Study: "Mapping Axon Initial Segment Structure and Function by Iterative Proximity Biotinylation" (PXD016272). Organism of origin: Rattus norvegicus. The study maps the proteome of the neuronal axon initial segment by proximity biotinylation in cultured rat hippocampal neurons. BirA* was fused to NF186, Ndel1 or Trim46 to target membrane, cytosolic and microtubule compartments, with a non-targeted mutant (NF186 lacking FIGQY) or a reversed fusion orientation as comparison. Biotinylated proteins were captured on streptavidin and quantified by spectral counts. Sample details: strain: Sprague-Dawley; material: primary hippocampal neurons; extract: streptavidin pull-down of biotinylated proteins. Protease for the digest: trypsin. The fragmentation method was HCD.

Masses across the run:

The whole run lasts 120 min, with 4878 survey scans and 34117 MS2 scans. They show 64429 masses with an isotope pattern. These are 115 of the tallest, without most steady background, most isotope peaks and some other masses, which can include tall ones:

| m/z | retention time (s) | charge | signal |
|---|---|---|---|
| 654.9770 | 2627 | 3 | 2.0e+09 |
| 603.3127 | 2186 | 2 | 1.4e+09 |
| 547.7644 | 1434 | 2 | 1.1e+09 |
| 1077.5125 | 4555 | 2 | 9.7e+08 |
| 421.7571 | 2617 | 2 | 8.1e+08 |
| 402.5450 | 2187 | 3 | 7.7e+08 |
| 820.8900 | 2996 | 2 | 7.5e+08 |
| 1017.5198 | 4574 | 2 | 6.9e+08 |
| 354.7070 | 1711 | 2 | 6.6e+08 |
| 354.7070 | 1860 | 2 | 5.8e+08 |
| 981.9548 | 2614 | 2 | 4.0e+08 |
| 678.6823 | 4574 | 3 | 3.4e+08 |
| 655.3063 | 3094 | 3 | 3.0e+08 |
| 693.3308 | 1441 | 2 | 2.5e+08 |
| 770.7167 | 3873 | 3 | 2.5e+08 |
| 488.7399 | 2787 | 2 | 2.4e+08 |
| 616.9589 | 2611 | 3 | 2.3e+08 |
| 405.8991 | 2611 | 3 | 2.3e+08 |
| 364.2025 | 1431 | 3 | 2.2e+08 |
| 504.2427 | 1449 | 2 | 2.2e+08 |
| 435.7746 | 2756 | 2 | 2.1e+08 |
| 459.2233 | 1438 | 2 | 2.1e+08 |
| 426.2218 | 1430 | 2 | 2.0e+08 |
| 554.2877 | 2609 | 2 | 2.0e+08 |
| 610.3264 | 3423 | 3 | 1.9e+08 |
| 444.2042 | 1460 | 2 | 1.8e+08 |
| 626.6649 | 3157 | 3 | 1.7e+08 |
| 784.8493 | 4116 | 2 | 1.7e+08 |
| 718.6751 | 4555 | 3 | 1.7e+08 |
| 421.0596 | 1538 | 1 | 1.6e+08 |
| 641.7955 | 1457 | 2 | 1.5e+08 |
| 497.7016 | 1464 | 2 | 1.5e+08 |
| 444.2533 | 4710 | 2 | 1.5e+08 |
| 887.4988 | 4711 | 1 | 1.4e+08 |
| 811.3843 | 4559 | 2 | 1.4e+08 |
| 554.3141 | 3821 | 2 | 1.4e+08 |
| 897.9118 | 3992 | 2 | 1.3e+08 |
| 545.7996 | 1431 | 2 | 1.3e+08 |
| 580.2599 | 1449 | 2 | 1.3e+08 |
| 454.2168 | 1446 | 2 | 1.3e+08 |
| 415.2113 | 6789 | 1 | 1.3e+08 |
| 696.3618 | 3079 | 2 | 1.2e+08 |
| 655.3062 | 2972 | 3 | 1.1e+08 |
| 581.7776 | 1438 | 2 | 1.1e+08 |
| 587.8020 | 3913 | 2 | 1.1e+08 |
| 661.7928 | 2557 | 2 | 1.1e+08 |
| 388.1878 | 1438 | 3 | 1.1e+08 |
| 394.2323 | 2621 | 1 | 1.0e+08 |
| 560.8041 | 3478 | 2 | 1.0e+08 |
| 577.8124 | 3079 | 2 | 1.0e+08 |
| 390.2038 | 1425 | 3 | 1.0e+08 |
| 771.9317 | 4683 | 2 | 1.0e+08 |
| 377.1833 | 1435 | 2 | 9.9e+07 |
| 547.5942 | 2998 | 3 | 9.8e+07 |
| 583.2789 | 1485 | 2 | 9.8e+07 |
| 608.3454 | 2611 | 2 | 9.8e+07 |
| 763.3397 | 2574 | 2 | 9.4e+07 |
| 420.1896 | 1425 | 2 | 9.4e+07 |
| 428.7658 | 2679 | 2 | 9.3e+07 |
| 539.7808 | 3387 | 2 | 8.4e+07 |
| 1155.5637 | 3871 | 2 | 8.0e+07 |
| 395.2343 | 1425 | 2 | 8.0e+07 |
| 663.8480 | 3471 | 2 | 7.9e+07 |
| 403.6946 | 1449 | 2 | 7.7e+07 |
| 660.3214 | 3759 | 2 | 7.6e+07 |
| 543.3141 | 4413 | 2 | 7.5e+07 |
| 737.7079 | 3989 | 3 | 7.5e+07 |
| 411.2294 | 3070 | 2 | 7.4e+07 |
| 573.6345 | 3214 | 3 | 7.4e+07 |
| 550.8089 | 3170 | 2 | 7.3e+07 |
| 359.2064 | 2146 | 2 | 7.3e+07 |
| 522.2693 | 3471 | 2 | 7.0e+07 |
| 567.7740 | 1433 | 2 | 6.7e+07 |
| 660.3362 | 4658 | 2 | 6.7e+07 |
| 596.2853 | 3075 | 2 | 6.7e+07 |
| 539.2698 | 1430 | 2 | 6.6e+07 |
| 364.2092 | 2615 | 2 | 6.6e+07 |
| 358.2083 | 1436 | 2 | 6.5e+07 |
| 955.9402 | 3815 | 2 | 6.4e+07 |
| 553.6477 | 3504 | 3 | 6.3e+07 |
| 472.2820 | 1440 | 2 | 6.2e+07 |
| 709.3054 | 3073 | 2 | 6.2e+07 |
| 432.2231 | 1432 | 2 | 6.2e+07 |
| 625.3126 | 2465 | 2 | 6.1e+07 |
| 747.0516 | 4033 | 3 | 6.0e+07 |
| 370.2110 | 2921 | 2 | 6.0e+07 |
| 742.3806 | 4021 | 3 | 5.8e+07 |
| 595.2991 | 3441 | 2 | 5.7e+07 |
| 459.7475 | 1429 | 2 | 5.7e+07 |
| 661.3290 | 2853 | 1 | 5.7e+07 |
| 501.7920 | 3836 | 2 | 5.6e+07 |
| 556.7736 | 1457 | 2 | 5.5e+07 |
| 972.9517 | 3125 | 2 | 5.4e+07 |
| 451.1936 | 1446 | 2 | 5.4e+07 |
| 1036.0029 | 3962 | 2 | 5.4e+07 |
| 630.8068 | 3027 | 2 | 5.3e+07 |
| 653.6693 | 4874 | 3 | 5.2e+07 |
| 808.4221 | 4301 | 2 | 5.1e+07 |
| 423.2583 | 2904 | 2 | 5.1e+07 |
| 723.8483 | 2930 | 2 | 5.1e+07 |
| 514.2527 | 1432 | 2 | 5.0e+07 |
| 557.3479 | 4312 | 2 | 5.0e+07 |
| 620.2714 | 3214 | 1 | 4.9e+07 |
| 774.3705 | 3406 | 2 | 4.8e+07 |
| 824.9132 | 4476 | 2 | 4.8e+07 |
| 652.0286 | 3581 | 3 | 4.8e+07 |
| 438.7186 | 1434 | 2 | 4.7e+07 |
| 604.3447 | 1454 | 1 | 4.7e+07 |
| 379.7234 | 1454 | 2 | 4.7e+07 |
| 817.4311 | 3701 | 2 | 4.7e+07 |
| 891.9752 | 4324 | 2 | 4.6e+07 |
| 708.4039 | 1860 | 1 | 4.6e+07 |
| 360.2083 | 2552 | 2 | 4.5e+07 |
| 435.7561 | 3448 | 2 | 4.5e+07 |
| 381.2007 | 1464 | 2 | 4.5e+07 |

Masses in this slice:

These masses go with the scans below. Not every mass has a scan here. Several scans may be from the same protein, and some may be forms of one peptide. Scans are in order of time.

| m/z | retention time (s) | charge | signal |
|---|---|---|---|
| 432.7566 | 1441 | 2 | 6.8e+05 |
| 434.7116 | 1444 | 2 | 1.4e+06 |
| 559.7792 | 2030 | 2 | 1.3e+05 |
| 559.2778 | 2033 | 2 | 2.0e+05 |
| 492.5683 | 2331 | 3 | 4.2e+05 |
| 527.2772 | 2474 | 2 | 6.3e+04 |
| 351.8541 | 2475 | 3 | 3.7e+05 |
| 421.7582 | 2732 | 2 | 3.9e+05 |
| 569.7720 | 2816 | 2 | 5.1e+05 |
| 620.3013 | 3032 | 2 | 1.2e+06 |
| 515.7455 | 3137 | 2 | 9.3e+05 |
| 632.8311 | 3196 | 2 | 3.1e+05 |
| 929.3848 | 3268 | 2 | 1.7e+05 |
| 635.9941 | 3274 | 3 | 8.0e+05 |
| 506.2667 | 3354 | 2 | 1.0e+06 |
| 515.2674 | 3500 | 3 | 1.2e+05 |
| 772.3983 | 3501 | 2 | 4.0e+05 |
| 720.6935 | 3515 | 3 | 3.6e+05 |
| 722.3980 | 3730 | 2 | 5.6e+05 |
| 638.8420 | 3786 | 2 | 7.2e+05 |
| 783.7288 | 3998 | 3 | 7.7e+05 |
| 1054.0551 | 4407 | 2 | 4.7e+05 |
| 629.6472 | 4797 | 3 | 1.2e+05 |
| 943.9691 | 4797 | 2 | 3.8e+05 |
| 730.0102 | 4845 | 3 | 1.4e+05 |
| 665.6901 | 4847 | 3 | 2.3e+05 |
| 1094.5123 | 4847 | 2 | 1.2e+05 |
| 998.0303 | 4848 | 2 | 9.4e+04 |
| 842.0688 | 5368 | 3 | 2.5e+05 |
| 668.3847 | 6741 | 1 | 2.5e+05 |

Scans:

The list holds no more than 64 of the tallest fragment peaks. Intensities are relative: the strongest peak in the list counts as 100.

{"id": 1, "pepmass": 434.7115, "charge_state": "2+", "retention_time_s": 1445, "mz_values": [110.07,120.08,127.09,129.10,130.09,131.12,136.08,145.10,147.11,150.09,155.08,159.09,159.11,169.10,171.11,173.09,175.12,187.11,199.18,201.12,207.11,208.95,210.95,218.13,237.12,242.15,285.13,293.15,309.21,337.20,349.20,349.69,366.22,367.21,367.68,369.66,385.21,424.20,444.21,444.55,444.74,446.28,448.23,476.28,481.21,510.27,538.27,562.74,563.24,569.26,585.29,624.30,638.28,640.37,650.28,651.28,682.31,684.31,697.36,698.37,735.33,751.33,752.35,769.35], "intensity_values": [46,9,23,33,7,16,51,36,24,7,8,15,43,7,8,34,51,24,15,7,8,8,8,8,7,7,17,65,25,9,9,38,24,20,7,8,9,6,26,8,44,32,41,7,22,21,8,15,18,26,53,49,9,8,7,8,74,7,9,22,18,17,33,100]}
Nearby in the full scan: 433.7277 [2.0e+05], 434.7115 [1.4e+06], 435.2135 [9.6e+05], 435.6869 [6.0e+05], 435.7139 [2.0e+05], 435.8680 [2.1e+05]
Fragment matches:
175.12: y1
510.27: y4
682.31: y6
769.35: y7
187.11: b2
751.33: y7-H2O
169.10: b2-H2O
159.11: a2
120.08: imm(F)
Putative IDs:
* VSGDTSFR: 0.95
From: Protocadherin-8 (Pcdh8, D3ZE55)

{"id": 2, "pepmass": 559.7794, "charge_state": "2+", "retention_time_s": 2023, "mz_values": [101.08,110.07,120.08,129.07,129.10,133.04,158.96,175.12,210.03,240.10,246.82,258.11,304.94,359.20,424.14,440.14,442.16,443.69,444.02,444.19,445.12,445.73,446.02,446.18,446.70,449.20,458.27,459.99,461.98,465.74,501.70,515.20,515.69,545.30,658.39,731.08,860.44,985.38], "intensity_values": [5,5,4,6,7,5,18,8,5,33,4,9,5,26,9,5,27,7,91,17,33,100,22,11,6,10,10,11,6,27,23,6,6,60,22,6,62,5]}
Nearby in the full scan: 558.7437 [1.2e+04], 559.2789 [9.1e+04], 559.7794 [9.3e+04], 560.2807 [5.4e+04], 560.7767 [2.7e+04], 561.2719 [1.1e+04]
Fragment matches:
175.12: y1
359.20: y3
458.27: y4
545.30: y5
658.39: y6
860.44: y8
258.11: b2
240.10: b2-H2O
442.16: b4-H2O
Putative IDs:
* EQSDISVSPR via the M+1 peak: 0.99
From: RCG21720, isoform CRA_b (rCG_21720, A6J132)

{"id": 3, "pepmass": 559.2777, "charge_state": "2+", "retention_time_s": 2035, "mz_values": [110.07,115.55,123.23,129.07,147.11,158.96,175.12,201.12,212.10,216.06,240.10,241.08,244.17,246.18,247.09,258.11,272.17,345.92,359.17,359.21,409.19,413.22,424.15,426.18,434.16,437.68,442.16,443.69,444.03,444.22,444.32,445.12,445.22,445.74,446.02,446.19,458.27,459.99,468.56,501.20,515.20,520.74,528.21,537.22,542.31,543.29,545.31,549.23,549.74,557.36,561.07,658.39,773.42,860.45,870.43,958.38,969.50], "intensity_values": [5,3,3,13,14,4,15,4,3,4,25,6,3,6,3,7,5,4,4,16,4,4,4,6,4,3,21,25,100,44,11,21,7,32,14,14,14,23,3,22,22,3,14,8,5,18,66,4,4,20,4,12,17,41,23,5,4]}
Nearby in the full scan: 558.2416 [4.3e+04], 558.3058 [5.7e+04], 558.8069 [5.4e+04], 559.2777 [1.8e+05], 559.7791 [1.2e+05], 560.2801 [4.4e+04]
Fragment matches:
175.12: y1
272.17: y2
359.21: y3
458.27: y4
545.31: y5
658.39: y6
773.42: y7
860.45: y8
258.11: b2
240.10: b2-H2O
241.08: b2-NH3
442.16: b4-H2O
Putative IDs:
* EQSDISVSPR: 0.99
From: RCG21720, isoform CRA_b (rCG_21720, A6J132)

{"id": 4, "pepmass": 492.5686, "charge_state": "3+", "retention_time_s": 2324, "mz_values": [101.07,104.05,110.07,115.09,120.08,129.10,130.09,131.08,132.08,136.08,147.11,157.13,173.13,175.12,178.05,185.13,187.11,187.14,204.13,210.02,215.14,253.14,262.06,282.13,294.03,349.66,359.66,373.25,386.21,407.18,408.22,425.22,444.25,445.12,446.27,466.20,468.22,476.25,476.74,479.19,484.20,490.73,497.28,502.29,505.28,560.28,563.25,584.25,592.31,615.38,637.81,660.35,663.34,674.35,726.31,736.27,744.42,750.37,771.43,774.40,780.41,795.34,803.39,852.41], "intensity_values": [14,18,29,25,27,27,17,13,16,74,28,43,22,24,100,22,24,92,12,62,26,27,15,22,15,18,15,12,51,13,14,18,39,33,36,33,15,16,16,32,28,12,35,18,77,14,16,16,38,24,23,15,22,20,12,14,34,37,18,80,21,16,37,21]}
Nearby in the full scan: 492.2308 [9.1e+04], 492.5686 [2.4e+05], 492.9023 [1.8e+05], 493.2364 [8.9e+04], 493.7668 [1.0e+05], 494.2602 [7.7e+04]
Fragment matches:
147.11: y1
204.13: y2
408.22: y4
505.28: y5
253.14: y5(2+)
592.31: y6
663.34: y7
750.37: y8
466.20: b5
563.25: b6
282.13: b6(2+)
726.31: b7
407.18: b8(2+)
129.10: y1-H2O
130.09: y1-NH3
187.11: y2-NH3
795.34: b8-H2O
101.07: a2
110.07: imm(H)
120.08: imm(F)
136.08: imm(Y)
Putative IDs:
* GAHAEPYSASPGFGK: 0.99
From: Protocadherin-8 (Pcdh8, D3ZE55)

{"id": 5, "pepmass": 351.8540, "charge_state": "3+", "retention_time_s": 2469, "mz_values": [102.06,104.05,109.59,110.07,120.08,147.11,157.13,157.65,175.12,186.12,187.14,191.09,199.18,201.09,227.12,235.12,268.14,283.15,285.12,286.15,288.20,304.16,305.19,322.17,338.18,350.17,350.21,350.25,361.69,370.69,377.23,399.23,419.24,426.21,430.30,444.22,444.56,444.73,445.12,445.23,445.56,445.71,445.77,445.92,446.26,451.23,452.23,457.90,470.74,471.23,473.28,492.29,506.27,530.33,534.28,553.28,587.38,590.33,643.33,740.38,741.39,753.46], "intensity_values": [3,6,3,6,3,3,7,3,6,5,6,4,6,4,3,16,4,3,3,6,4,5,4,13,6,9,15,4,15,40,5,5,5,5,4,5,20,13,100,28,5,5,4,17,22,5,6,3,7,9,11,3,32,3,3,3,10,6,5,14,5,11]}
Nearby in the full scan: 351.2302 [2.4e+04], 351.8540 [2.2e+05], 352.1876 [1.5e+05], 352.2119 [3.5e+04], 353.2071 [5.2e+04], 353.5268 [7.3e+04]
Fragment matches:
175.12: y1
419.24: y3
506.27: y4
643.33: y5
322.17: y5(2+)
740.38: y6
370.69: y6(2+)
470.74: y8(2+)
361.69: y6-H2O(2+)
426.21: y7-H2O(2+)
157.13: a2
102.06: imm(E)
110.07: imm(H)
120.08: imm(F)
Putative IDs:
* LAEPHSPFR: 0.99
From: Protocadherin-8 (Pcdh8, D3ZE55)

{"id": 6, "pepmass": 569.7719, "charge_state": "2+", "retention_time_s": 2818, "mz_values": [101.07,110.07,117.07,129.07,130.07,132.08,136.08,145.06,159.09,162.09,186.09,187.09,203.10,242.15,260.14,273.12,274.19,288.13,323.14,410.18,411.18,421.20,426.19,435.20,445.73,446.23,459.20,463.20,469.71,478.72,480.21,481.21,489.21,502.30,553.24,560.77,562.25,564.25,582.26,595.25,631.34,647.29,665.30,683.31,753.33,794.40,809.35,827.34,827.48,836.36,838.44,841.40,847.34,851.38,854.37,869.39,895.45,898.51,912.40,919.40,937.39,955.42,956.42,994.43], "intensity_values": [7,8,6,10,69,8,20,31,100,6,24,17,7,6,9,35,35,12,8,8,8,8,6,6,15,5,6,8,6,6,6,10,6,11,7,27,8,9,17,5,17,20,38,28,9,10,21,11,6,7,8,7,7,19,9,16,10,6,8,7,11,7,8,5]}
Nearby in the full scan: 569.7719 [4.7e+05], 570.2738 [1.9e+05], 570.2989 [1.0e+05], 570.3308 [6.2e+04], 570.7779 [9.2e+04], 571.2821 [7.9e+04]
Fragment matches:
274.19: y2
502.30: y4
631.34: y5
794.40: y6
895.45: y7
847.34: b7-H2O
101.07: a1
560.77: precursor-H2O(2+)
136.08: imm(Y)
Putative IDs:
* QDTYELDVR: 0.99
From: Protocadherin-8 (Pcdh8, D3ZE55)

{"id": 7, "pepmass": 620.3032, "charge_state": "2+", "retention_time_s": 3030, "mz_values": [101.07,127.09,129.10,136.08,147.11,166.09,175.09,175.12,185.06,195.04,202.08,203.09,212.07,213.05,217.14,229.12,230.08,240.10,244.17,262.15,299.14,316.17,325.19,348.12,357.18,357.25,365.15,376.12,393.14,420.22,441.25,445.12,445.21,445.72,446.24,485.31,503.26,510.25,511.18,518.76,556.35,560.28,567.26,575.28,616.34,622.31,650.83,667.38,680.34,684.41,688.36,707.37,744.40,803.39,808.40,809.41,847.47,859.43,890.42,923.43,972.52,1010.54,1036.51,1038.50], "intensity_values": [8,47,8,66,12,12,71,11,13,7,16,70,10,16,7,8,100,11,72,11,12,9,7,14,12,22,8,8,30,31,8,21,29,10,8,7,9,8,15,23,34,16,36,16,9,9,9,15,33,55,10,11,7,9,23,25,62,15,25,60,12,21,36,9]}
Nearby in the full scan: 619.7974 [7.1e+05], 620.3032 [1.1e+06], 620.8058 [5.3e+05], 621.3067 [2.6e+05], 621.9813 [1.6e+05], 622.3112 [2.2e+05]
Fragment matches:
147.11: y1
244.17: y2
357.25: y3
485.31: y4
556.35: y5
684.41: y6
847.47: y7
1010.54: y8
230.08: b2
393.14: b3
129.10: y1-H2O
667.38: y6-NH3
212.07: b2-H2O
213.05: b2-NH3
376.12: b3-NH3
202.08: a2
365.15: a3
441.25: QAQL internal
101.07: imm(Q)
136.08: imm(Y)
Putative IDs:
* DNYYQAQLPK: 0.99
From: Protocadherin-8 (Pcdh8, D3ZE55)
Apparently also in the isolation window: AMLDQLM(ox)GTSR/2 at m/z 619.80, with y1 175.12, b2 203.09, y2 262.15, b3 316.17, y4 420.22, y5 567.26, y6 680.34, y7 808.40, y8 923.43, y9 1036.51

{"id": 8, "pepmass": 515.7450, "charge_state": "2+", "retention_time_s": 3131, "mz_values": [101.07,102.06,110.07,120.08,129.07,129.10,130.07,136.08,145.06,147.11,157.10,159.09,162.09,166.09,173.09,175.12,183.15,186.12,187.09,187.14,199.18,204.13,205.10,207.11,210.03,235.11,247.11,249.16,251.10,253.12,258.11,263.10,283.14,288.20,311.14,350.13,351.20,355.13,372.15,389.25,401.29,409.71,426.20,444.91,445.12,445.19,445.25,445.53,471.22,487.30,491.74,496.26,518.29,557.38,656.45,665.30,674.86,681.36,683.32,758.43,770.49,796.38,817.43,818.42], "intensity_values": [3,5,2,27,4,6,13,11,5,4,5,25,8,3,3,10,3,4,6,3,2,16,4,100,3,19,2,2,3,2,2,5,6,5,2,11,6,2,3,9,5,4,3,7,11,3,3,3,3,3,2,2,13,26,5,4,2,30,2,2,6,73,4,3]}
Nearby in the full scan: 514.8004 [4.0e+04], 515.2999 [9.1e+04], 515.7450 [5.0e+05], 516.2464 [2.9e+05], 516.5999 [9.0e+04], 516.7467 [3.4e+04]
Fragment matches:
175.12: y1
288.20: y2
389.25: y3
518.29: y4
681.36: y5
796.38: y6
235.11: b2
350.13: b3
207.11: a2
263.10: FD internal
102.06: imm(E)
120.08: imm(F)
136.08: imm(Y)
Putative IDs:
* SFDYETLR: 0.99
From: Protocadherin-8 (Pcdh8, D3ZE55)

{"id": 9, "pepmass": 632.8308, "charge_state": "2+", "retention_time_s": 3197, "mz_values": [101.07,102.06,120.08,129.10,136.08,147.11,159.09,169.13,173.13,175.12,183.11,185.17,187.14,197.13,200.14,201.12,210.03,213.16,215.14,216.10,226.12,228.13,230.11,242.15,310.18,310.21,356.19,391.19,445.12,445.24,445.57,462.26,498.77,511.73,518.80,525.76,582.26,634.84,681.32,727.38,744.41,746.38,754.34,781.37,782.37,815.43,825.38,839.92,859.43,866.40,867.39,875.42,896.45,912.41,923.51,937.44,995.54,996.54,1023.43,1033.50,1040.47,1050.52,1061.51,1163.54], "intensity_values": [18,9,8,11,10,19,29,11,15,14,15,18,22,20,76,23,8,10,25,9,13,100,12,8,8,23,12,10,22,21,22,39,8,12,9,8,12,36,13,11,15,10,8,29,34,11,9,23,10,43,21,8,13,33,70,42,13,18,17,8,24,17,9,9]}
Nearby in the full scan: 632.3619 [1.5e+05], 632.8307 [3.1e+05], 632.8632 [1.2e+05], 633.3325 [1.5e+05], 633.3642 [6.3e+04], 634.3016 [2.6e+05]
Fragment matches:
175.12: y1
582.26: y4
681.32: y5
866.40: y7
937.44: y8
1050.52: y9
525.76: y9(2+)
215.14: b2
1033.50: y9-NH3
197.13: b2-H2O
310.21: b3-H2O
187.14: a2
242.15: LAG internal
356.19: AGQV internal
101.07: imm(Q)
102.06: imm(E)
136.08: imm(Y)
Putative IDs:
* LTLAGQVDYER: 0.99
From: Protocadherin-8 (Pcdh8, D3ZE55)

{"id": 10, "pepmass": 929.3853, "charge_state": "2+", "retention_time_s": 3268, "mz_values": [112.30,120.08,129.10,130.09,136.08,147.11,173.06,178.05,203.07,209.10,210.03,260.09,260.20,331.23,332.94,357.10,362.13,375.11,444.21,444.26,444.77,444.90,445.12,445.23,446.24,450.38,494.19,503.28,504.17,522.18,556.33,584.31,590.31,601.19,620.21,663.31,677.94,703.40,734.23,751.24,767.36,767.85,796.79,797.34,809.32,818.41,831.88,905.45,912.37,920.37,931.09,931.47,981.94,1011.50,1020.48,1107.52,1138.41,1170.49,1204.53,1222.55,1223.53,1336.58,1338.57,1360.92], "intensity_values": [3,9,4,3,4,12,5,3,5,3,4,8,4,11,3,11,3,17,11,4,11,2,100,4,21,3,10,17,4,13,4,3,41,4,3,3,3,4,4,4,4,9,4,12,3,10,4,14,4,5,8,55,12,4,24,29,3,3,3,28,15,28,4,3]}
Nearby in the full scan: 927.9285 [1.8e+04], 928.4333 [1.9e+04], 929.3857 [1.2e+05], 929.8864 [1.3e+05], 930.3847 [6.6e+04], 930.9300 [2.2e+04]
Fragment matches:
147.11: y1
260.20: y2
331.23: y3
503.28: y5
590.31: y6
703.40: y7
818.41: y8
905.45: y9
1020.48: y10
1107.52: y11
1222.55: y12
1336.58: y13
173.06: b2
260.09: b3
375.11: b4
522.18: b5
751.24: b7
129.10: y1-H2O
130.09: y1-NH3
1204.53: y12-H2O
357.10: b4-H2O
504.17: b5-H2O
734.23: b7-NH3
494.19: a5
920.37: precursor-H2O(2+)
203.07: DS internal
120.08: imm(F)
Putative IDs:
* GDSDFNDSDSDISGDALK: 0.99
From: Protocadherin-8 (Pcdh8, D3ZE55)

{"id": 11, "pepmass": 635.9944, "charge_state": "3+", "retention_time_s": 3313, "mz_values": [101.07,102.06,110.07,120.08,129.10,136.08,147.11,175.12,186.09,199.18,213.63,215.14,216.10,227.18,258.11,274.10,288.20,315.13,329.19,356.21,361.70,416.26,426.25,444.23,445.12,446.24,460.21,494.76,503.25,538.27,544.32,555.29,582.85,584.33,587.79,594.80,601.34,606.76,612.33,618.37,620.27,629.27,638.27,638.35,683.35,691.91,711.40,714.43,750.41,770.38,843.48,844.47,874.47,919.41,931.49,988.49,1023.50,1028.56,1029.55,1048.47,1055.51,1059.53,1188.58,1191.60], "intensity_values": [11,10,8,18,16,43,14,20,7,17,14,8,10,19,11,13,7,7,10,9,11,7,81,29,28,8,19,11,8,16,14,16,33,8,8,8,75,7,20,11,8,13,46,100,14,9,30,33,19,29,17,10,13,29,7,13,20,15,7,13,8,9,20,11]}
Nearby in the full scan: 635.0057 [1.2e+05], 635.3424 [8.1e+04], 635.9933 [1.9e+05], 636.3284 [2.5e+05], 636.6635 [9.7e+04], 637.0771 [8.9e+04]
Fragment matches:
175.12: y1
329.19: y3
426.25: y4
213.63: y4(2+)
555.29: y5
683.35: y6
770.38: y7
1055.51: y10
538.27: b5
750.41: b7
1023.50: b10
503.25: b10-H2O(2+)
274.10: TGD internal
101.07: imm(Q)
102.06: imm(E)
110.07: imm(H)
Putative IDs:
* HTGEIVLTGDLSQEPPGR: 0.99
From: Protocadherin-8 (Pcdh8, D3ZE55)
Apparently also in the isolation window: VRPC(cam)VVYGGAEIGQQIR/3 at m/z 634.67, with y2 288.20, y3 416.26, y4 544.32, y5 601.34, b5 612.33, b6 711.40, y6 714.43, b7 874.47, b8 931.49, b11 1188.58

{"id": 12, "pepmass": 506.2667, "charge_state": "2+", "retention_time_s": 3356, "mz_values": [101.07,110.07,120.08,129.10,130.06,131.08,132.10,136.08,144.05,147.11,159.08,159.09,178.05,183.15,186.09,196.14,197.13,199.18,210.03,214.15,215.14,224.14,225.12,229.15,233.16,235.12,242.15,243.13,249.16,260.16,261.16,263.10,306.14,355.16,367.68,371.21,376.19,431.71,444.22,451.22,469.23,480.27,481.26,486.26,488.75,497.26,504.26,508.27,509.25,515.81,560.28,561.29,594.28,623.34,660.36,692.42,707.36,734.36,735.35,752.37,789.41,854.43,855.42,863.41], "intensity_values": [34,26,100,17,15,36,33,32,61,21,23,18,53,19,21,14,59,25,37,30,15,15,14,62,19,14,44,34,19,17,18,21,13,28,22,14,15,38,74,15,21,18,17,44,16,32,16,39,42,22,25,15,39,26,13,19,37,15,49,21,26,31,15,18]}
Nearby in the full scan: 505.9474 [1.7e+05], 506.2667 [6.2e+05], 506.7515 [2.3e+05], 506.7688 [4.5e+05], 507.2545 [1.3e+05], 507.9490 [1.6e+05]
Fragment matches:
147.11: y1
242.15: b2
129.10: y1-H2O
752.37: y7-H2O
224.14: b2-H2O
225.12: b2-NH3
101.07: a1
214.15: a2
497.26: precursor-H2O(2+)
110.07: imm(H)
Putative IDs:
* QLSSNTHPK: 0.75
* anything else: 0.25
From: Adenylate cyclase type 9 (Adcy9, M0R5U4), if the peptide is right

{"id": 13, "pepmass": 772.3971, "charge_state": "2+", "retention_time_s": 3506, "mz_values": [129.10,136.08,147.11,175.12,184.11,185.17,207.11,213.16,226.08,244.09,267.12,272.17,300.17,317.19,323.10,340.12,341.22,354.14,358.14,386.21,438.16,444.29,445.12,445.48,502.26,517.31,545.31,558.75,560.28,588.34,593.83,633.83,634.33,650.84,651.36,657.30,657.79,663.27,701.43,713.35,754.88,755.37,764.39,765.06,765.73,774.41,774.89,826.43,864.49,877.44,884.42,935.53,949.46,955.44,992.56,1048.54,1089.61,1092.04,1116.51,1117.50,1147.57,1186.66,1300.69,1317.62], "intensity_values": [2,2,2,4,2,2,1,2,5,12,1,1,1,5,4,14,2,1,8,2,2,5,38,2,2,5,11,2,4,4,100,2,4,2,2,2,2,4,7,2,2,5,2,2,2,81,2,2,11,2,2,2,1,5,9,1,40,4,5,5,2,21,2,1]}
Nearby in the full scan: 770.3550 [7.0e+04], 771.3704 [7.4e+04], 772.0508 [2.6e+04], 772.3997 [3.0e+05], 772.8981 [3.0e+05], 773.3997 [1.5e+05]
Fragment matches:
175.12: y1
317.19: y3
517.31: y5
588.34: y6
701.43: y7
864.49: y8
935.53: y9
992.56: y10
1089.61: y11
545.31: y11(2+)
1186.66: y12
593.83: y12(2+)
1300.69: y13
244.09: b2
358.14: b3
300.17: y3-NH3
226.08: b2-H2O
340.12: b3-H2O
438.16: b4-NH3
663.27: b7-NH3
136.08: imm(Y)
Putative IDs:
* ENNPPGAYLATVAAR: 0.99
From: Protocadherin-8 (Pcdh8, D3ZE55)

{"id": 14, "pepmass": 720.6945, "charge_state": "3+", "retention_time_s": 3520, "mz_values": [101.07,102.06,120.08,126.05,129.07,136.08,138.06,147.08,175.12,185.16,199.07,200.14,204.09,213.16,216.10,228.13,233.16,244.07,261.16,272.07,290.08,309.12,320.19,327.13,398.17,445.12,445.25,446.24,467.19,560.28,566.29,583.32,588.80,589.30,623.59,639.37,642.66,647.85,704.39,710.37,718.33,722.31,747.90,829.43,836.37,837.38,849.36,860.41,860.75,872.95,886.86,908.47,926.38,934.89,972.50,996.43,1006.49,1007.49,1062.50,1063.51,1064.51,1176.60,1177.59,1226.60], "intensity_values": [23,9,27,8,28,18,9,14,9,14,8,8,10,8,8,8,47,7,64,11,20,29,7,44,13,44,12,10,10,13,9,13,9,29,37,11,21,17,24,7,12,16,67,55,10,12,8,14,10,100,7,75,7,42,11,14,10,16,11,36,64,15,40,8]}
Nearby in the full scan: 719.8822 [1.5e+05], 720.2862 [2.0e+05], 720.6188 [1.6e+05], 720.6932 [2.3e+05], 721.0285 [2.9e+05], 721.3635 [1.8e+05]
Fragment matches:
175.12: y1
639.37: y6
320.19: y6(2+)
583.32: y11(2+)
647.85: y12(2+)
704.39: y13(2+)
747.90: y14(2+)
829.43: y15(2+)
872.95: y16(2+)
908.47: y17(2+)
972.50: y18(2+)
199.07: b2-H2O
327.13: b3-H2O
398.17: b4-H2O
849.36: b8-NH3
102.06: a1
101.07: imm(Q)
136.08: imm(Y)
Putative IDs:
* ESQASYSLELVAQDGGRPPR: 0.99
From: Protocadherin-8 (Pcdh8, D3ZE55)

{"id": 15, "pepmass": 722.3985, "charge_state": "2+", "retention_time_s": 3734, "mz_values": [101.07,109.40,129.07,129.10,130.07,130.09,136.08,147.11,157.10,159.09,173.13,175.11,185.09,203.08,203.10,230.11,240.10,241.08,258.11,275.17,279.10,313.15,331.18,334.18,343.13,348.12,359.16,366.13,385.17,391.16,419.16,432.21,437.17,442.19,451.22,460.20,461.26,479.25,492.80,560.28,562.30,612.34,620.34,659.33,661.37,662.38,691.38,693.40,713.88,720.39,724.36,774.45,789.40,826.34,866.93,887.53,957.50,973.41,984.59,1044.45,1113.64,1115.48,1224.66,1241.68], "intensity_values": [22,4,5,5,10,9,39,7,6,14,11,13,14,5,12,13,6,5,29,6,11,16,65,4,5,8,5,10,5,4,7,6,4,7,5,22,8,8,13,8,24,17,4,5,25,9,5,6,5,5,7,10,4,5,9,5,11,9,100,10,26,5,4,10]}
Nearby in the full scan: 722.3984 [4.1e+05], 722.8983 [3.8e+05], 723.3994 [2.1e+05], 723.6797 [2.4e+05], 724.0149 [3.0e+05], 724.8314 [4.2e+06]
Fragment matches:
147.11: y1
275.17: y2
461.26: y3
562.30: y4
661.37: y5
774.45: y6
887.53: y7
984.59: y8
492.80: y8(2+)
1113.64: y9
1241.68: y10
203.10: b2
460.20: b4
129.10: y1-H2O
130.09: y1-NH3
1224.66: y10-NH3
612.34: y10-H2O(2+)
185.09: b2-H2O
313.15: b3-H2O
442.19: b4-H2O
175.11: a2
432.21: a4
713.88: precursor-NH3(2+)
230.11: TQ internal
240.10: QE-H2O internal
258.11: QE internal
359.16: TQE internal
101.07: imm(Q)
159.09: imm(W)
Putative IDs:
* TTQEPLIVTWQK: 0.99
From: OX-2 membrane glycoprotein (Cd200, P04218)

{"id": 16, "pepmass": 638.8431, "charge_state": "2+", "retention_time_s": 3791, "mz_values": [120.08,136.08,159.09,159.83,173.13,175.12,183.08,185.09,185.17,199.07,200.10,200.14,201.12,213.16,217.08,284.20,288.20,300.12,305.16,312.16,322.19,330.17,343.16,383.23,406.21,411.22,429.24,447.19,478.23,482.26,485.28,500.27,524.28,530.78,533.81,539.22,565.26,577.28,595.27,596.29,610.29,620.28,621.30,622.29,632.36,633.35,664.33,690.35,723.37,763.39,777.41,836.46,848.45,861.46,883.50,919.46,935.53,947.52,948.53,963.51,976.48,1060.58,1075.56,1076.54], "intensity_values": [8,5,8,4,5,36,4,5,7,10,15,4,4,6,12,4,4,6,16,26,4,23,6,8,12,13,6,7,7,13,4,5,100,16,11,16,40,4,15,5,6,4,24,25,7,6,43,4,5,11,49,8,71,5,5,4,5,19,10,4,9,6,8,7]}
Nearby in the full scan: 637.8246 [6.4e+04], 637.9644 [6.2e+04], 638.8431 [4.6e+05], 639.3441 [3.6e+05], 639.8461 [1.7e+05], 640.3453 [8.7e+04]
Fragment matches:
175.12: y1
478.23: y4
565.26: y5
664.33: y6
777.41: y7
848.45: y8
947.52: y9
217.08: b2
330.17: b3
429.24: b4
500.27: b5
199.07: b2-H2O
312.16: b3-H2O
411.22: b4-H2O
482.26: b5-H2O
173.13: SL-CO internal
185.17: LV-CO internal
201.12: SL internal
213.16: LV internal
284.20: LVA internal
Putative IDs:
* ESLVALVSTSDR: 0.99
From: Protocadherin-8 (Pcdh8, D3ZE55)

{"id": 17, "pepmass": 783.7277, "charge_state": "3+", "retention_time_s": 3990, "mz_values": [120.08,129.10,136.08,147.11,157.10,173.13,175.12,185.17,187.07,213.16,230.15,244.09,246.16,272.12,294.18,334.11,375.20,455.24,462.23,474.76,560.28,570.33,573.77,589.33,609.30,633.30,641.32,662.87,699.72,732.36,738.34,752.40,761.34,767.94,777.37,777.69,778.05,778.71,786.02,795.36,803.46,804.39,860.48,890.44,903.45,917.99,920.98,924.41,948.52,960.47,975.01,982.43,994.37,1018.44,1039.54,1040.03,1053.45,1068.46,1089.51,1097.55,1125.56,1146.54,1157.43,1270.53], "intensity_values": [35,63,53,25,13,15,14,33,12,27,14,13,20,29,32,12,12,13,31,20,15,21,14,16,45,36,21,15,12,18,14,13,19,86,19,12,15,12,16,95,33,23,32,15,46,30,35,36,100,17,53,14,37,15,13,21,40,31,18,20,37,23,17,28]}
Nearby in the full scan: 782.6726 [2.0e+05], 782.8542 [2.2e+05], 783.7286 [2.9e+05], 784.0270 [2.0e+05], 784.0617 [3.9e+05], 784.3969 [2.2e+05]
Fragment matches:
175.12: y1
589.33: y5
752.40: y6
948.52: y8
474.76: y8(2+)
662.87: y11(2+)
767.94: y13(2+)
803.46: y14(2+)
860.48: y15(2+)
917.99: y16(2+)
975.01: y17(2+)
1039.54: y18(2+)
1125.56: y20(2+)
157.10: b2
272.12: b3
129.10: a2
778.05: precursor-NH3(3+)
120.08: imm(F)
136.08: imm(Y)
Putative IDs:
* VGDENDNAPLFTKPVYEVSVR: 0.99
From: Protocadherin-8 (Pcdh8, D3ZE55)
Apparently also in the isolation window: AFVHWYVGEGM(ox)EEGEFSEAR/3 at m/z 782.68, with y2 246.16, y3 375.20, b4 455.24, y4 462.23, y5 609.30, b5 641.32, y6 738.34, y7 795.36, b6 804.39, b7 903.45, y8 924.41, b8 960.47, y9 1053.45, b10 1146.54

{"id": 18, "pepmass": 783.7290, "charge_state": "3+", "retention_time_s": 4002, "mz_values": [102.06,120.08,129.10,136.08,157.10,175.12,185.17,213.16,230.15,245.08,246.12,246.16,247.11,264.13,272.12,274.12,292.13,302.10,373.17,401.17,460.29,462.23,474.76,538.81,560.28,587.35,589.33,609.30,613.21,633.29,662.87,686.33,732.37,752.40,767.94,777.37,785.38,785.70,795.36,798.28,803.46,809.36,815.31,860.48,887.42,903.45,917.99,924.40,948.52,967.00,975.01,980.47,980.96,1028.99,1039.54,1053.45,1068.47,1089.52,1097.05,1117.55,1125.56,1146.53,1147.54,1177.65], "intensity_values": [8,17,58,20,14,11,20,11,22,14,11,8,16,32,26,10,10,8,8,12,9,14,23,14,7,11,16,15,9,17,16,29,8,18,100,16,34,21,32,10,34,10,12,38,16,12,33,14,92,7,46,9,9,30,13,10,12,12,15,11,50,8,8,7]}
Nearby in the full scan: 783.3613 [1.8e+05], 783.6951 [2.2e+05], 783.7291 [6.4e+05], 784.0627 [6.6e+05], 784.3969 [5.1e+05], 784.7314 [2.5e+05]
The same precursor as scan 17 and at about the same time. Shared peaks include scan 17's y11(2+), y13(2+), y14(2+), y15(2+), y16(2+), y17(2+), y18(2+) and y20(2+).
Fragment matches:
175.12: y1
460.29: y4
589.33: y5
752.40: y6
948.52: y8
474.76: y8(2+)
538.81: y9(2+)
1177.65: y10
662.87: y11(2+)
767.94: y13(2+)
803.46: y14(2+)
860.48: y15(2+)
917.99: y16(2+)
975.01: y17(2+)
1039.54: y18(2+)
1097.05: y19(2+)
1125.56: y20(2+)
157.10: b2
272.12: b3
401.17: b4
815.31: b8
613.21: b6-NH3
798.28: b8-NH3
129.10: a2
373.17: a4
230.15: TK internal
245.08: DE internal
302.10: GDE internal
587.35: PLFTK internal
102.06: imm(E)
120.08: imm(F)
136.08: imm(Y)
Putative IDs:
* VGDENDNAPLFTKPVYEVSVR: 0.99
From: Protocadherin-8 (Pcdh8, D3ZE55)
Apparently also in the isolation window: AFVHWYVGEGM(ox)EEGEFSEAR/3 at m/z 782.68, with y2 246.16, y4 462.23, y5 609.30, y7 795.36, b7 903.45, y8 924.40, y9 1053.45, b9 1089.52

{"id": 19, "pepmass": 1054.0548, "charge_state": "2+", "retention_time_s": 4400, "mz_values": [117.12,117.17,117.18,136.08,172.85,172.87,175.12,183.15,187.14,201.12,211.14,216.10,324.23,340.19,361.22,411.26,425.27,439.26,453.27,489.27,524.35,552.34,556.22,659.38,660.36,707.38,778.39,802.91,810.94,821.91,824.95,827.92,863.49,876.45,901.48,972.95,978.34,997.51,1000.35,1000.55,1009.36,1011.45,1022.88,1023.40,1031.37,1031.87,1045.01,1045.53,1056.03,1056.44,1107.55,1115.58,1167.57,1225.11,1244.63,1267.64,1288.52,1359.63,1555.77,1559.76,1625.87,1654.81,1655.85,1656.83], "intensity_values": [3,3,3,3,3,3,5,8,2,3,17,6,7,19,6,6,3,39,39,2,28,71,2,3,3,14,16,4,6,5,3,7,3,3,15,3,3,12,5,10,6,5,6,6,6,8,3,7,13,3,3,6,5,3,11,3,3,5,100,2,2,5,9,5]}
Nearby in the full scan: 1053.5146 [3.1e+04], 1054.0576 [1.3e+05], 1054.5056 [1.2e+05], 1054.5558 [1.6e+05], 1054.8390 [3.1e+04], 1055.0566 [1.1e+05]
Fragment matches:
175.12: y1
361.22: y3
489.27: y4
659.38: y6
901.48: y9
1000.55: y10
1115.58: y11
1244.63: y12
1359.63: y13
1555.77: y15
778.39: y15(2+)
1654.81: y16
827.92: y16(2+)
997.51: y19(2+)
211.14: b2
324.23: b3
453.27: b4
552.34: b5
863.49: b8
1107.55: b10
183.15: a2
425.27: a4
524.35: a5
1045.53: precursor-NH3(2+)
216.10: QS internal
340.19: PLE internal
439.26: PLEV internal
556.22: PVDED internal
Putative IDs:
* IPLEVPVDEDVGANGLQSVR: 0.99
From: Protocadherin-8 (Pcdh8, D3ZE55)

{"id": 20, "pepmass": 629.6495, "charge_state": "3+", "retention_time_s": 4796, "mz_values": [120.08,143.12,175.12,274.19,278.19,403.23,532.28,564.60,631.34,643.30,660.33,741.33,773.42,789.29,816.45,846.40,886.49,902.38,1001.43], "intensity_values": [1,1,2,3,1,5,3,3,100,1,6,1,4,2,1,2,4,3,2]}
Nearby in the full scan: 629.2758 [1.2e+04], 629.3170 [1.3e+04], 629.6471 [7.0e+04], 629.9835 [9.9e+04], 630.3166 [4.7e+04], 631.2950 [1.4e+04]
Fragment matches:
175.12: y1
403.23: y3
532.28: y4
660.33: y5
773.42: y6
886.49: y7
789.29: b8
902.38: b9
1001.43: b10
643.30: y5-NH3
Putative IDs:
* ADGAQC(cam)ADLVLLQELDR: 0.99
From: Protocadherin-8 (Pcdh8, D3ZE55)

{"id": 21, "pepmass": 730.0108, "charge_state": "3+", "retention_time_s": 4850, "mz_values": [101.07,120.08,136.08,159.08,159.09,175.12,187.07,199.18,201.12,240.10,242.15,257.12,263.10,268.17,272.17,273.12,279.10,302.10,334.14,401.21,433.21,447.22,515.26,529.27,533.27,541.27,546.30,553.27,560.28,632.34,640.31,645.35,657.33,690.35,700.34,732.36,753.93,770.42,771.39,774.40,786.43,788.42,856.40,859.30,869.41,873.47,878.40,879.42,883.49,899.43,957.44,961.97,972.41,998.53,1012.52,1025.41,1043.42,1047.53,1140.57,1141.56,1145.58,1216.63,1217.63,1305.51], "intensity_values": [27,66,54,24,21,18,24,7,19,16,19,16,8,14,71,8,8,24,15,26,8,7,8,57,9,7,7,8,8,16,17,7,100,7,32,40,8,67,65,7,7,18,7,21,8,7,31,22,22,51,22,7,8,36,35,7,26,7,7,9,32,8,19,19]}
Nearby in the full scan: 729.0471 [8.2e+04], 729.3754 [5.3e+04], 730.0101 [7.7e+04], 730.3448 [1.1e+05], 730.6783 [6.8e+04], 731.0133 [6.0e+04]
Fragment matches:
175.12: y1
272.17: y2
401.21: y3
529.27: y4
657.33: y5
770.42: y6
883.49: y7
998.53: y8
1145.58: y9
1216.63: y10
187.07: b2
302.10: b3
859.30: b9
1043.42: b11
1305.51: b13
640.31: y5-NH3
1025.41: b11-H2O
159.08: a2
242.15: LQ internal
257.12: QQ internal
263.10: FD internal
334.14: AFD internal
447.22: LAFD internal
101.07: imm(Q)
120.08: imm(F)
Putative IDs:
* DADEGANGELAFDLLQQEPR: 0.99
From: Protocadherin-8 (Pcdh8, D3ZE55)
Apparently also in the isolation window: FANSLVGVQQQLQAFNTYR/3 at m/z 728.71, with b5 533.27, y4 553.27, b6 632.34, y5 700.34, b8 788.42, y7 899.43, y8 1012.52, y9 1140.57

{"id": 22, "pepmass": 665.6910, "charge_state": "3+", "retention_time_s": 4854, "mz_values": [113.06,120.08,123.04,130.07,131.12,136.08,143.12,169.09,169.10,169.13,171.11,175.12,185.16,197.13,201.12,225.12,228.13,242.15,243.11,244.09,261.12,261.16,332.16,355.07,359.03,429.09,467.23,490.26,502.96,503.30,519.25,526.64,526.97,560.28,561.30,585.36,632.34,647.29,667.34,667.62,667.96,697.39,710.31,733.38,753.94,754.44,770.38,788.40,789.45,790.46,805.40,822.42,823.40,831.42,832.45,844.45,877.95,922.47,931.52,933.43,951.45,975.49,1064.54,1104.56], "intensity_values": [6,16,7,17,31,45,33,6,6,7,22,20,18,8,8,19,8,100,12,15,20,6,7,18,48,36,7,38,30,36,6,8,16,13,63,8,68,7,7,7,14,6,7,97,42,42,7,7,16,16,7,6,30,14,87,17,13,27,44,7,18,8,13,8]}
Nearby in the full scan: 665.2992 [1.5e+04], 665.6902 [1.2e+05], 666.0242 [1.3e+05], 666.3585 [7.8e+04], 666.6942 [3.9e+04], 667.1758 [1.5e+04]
Fragment matches:
175.12: y1
490.26: y4
561.30: y5
632.34: y6
733.38: y7
832.45: y8
931.52: y9
242.15: b2
788.40: b8
951.45: b9
1064.54: b10
225.12: b2-NH3
770.38: b8-H2O
169.10: PA internal
201.12: VT internal
332.16: PAY internal
136.08: imm(Y)
Putative IDs:
* LQPAYAGSYLVVTAASLDR: 0.99
From: Protocadherin-8 (Pcdh8, D3ZE55)

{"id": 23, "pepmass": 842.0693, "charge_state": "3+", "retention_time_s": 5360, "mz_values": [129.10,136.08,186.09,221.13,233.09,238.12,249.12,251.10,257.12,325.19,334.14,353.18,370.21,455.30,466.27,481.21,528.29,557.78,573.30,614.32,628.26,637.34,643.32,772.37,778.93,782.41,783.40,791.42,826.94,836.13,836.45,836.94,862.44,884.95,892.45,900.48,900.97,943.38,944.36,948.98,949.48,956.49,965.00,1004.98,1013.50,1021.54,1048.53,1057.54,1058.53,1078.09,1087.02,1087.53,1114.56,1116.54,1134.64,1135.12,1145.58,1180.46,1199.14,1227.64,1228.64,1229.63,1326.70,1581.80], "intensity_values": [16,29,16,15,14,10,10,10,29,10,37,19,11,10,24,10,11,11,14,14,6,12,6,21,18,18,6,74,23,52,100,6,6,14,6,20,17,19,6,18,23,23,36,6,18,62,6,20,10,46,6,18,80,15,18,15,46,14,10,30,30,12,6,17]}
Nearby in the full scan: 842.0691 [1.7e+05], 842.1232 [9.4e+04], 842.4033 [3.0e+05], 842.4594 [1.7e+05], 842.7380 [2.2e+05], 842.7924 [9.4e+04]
Fragment matches:
528.29: y4
643.32: y5
772.37: y6
956.49: y8
1057.54: y9
1114.56: y10
557.78: y10(2+)
1227.64: y11
614.32: y11(2+)
1326.70: y12
1581.80: y15
791.42: y15(2+)
826.94: y16(2+)
948.98: y18(2+)
1013.50: y19(2+)
1087.02: y20(2+)
251.10: b2
628.26: b5
943.38: b8
129.10: y1-H2O
782.41: y15-H2O(2+)
1004.98: y19-NH3(2+)
233.09: b2-H2O
334.14: b3-H2O
481.21: b4-H2O
1180.46: b11-H2O
221.13: TF-CO internal
249.12: TF internal
136.08: imm(Y)
949.48: y18(2+) isotope
1228.64: y11 isotope
Putative IDs:
* YSTFEEDAPGTVIGTLAEDLHMK: 0.99
From: Protocadherin-8 (Pcdh8, D3ZE55)
Apparently also in the isolation window: QGALLLEQDGIIKPWMGGEISLR/3 at m/z 842.12, with b2 186.09, b3 257.12, b4 370.21, y8 862.44, y9 1048.53, y10 1145.58

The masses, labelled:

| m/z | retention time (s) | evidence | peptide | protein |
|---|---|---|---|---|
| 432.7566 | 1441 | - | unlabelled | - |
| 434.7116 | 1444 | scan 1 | VSGDTSFR | Pcdh8 |
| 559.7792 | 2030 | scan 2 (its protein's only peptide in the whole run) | EQSDISVSPR via the M+1 peak | RCG21720, isoform CRA_b (A6J132) (rests on one peptide) |
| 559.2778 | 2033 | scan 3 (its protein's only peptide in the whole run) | EQSDISVSPR | RCG21720, isoform CRA_b (A6J132) (rests on one peptide) |
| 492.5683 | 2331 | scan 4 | GAHAEPYSASPGFGK | Pcdh8 |
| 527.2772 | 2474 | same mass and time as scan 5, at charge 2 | LAEPHSPFR | Pcdh8 |
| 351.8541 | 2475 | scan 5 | LAEPHSPFR | Pcdh8 |
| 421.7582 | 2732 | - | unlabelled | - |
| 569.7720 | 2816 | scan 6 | QDTYELDVR | Pcdh8 |
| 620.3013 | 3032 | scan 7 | DNYYQAQLPK | Pcdh8 |
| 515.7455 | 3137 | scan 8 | SFDYETLR | Pcdh8 |
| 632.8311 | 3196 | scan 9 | LTLAGQVDYER | Pcdh8 |
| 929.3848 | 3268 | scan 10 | GDSDFNDSDSDISGDALK | Pcdh8 |
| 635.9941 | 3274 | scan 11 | HTGEIVLTGDLSQEPPGR | Pcdh8 |
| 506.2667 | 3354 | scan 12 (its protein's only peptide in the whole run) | QLSSNTHPK (uncertain) | Adcy9, if the peptide is right (rests on one peptide) |
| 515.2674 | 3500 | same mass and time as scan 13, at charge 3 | ENNPPGAYLATVAAR | Pcdh8 |
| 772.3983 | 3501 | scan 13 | ENNPPGAYLATVAAR | Pcdh8 |
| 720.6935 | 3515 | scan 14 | ESQASYSLELVAQDGGRPPR | Pcdh8 |
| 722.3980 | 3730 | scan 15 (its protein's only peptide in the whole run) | TTQEPLIVTWQK | Cd200 (rests on one peptide) |
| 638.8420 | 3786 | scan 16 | ESLVALVSTSDR | Pcdh8 |
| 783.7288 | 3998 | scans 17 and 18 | VGDENDNAPLFTKPVYEVSVR | Pcdh8 |
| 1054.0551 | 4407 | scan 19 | IPLEVPVDEDVGANGLQSVR | Pcdh8 |
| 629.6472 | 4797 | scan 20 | ADGAQC(cam)ADLVLLQELDR | Pcdh8 |
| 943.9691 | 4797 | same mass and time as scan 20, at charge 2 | ADGAQC(cam)ADLVLLQELDR | Pcdh8 |
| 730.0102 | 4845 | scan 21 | DADEGANGELAFDLLQQEPR | Pcdh8 |
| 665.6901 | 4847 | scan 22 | LQPAYAGSYLVVTAASLDR | Pcdh8 |
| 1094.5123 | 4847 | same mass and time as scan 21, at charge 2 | DADEGANGELAFDLLQQEPR | Pcdh8 |
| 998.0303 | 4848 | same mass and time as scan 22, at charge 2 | LQPAYAGSYLVVTAASLDR | Pcdh8 |
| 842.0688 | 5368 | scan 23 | YSTFEEDAPGTVIGTLAEDLHMK | Pcdh8 |
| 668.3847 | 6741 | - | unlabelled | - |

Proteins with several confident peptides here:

- Scans 1, 4, 5, 6, 7, 8, 9, 10, 11, 13, 14, 16, 17, 18, 19, 20, 21, 22 and 23: 18 peptides of Protocadherin-8 (Pcdh8, D3ZE55). These scans cover residues 34-64, 154-182, 189-225, 306-325, 408-419, 439-457, 487-522, 566-573, 640-659, 667-684, 871-885, 918-935 and 999-1008 of its 1069 residues.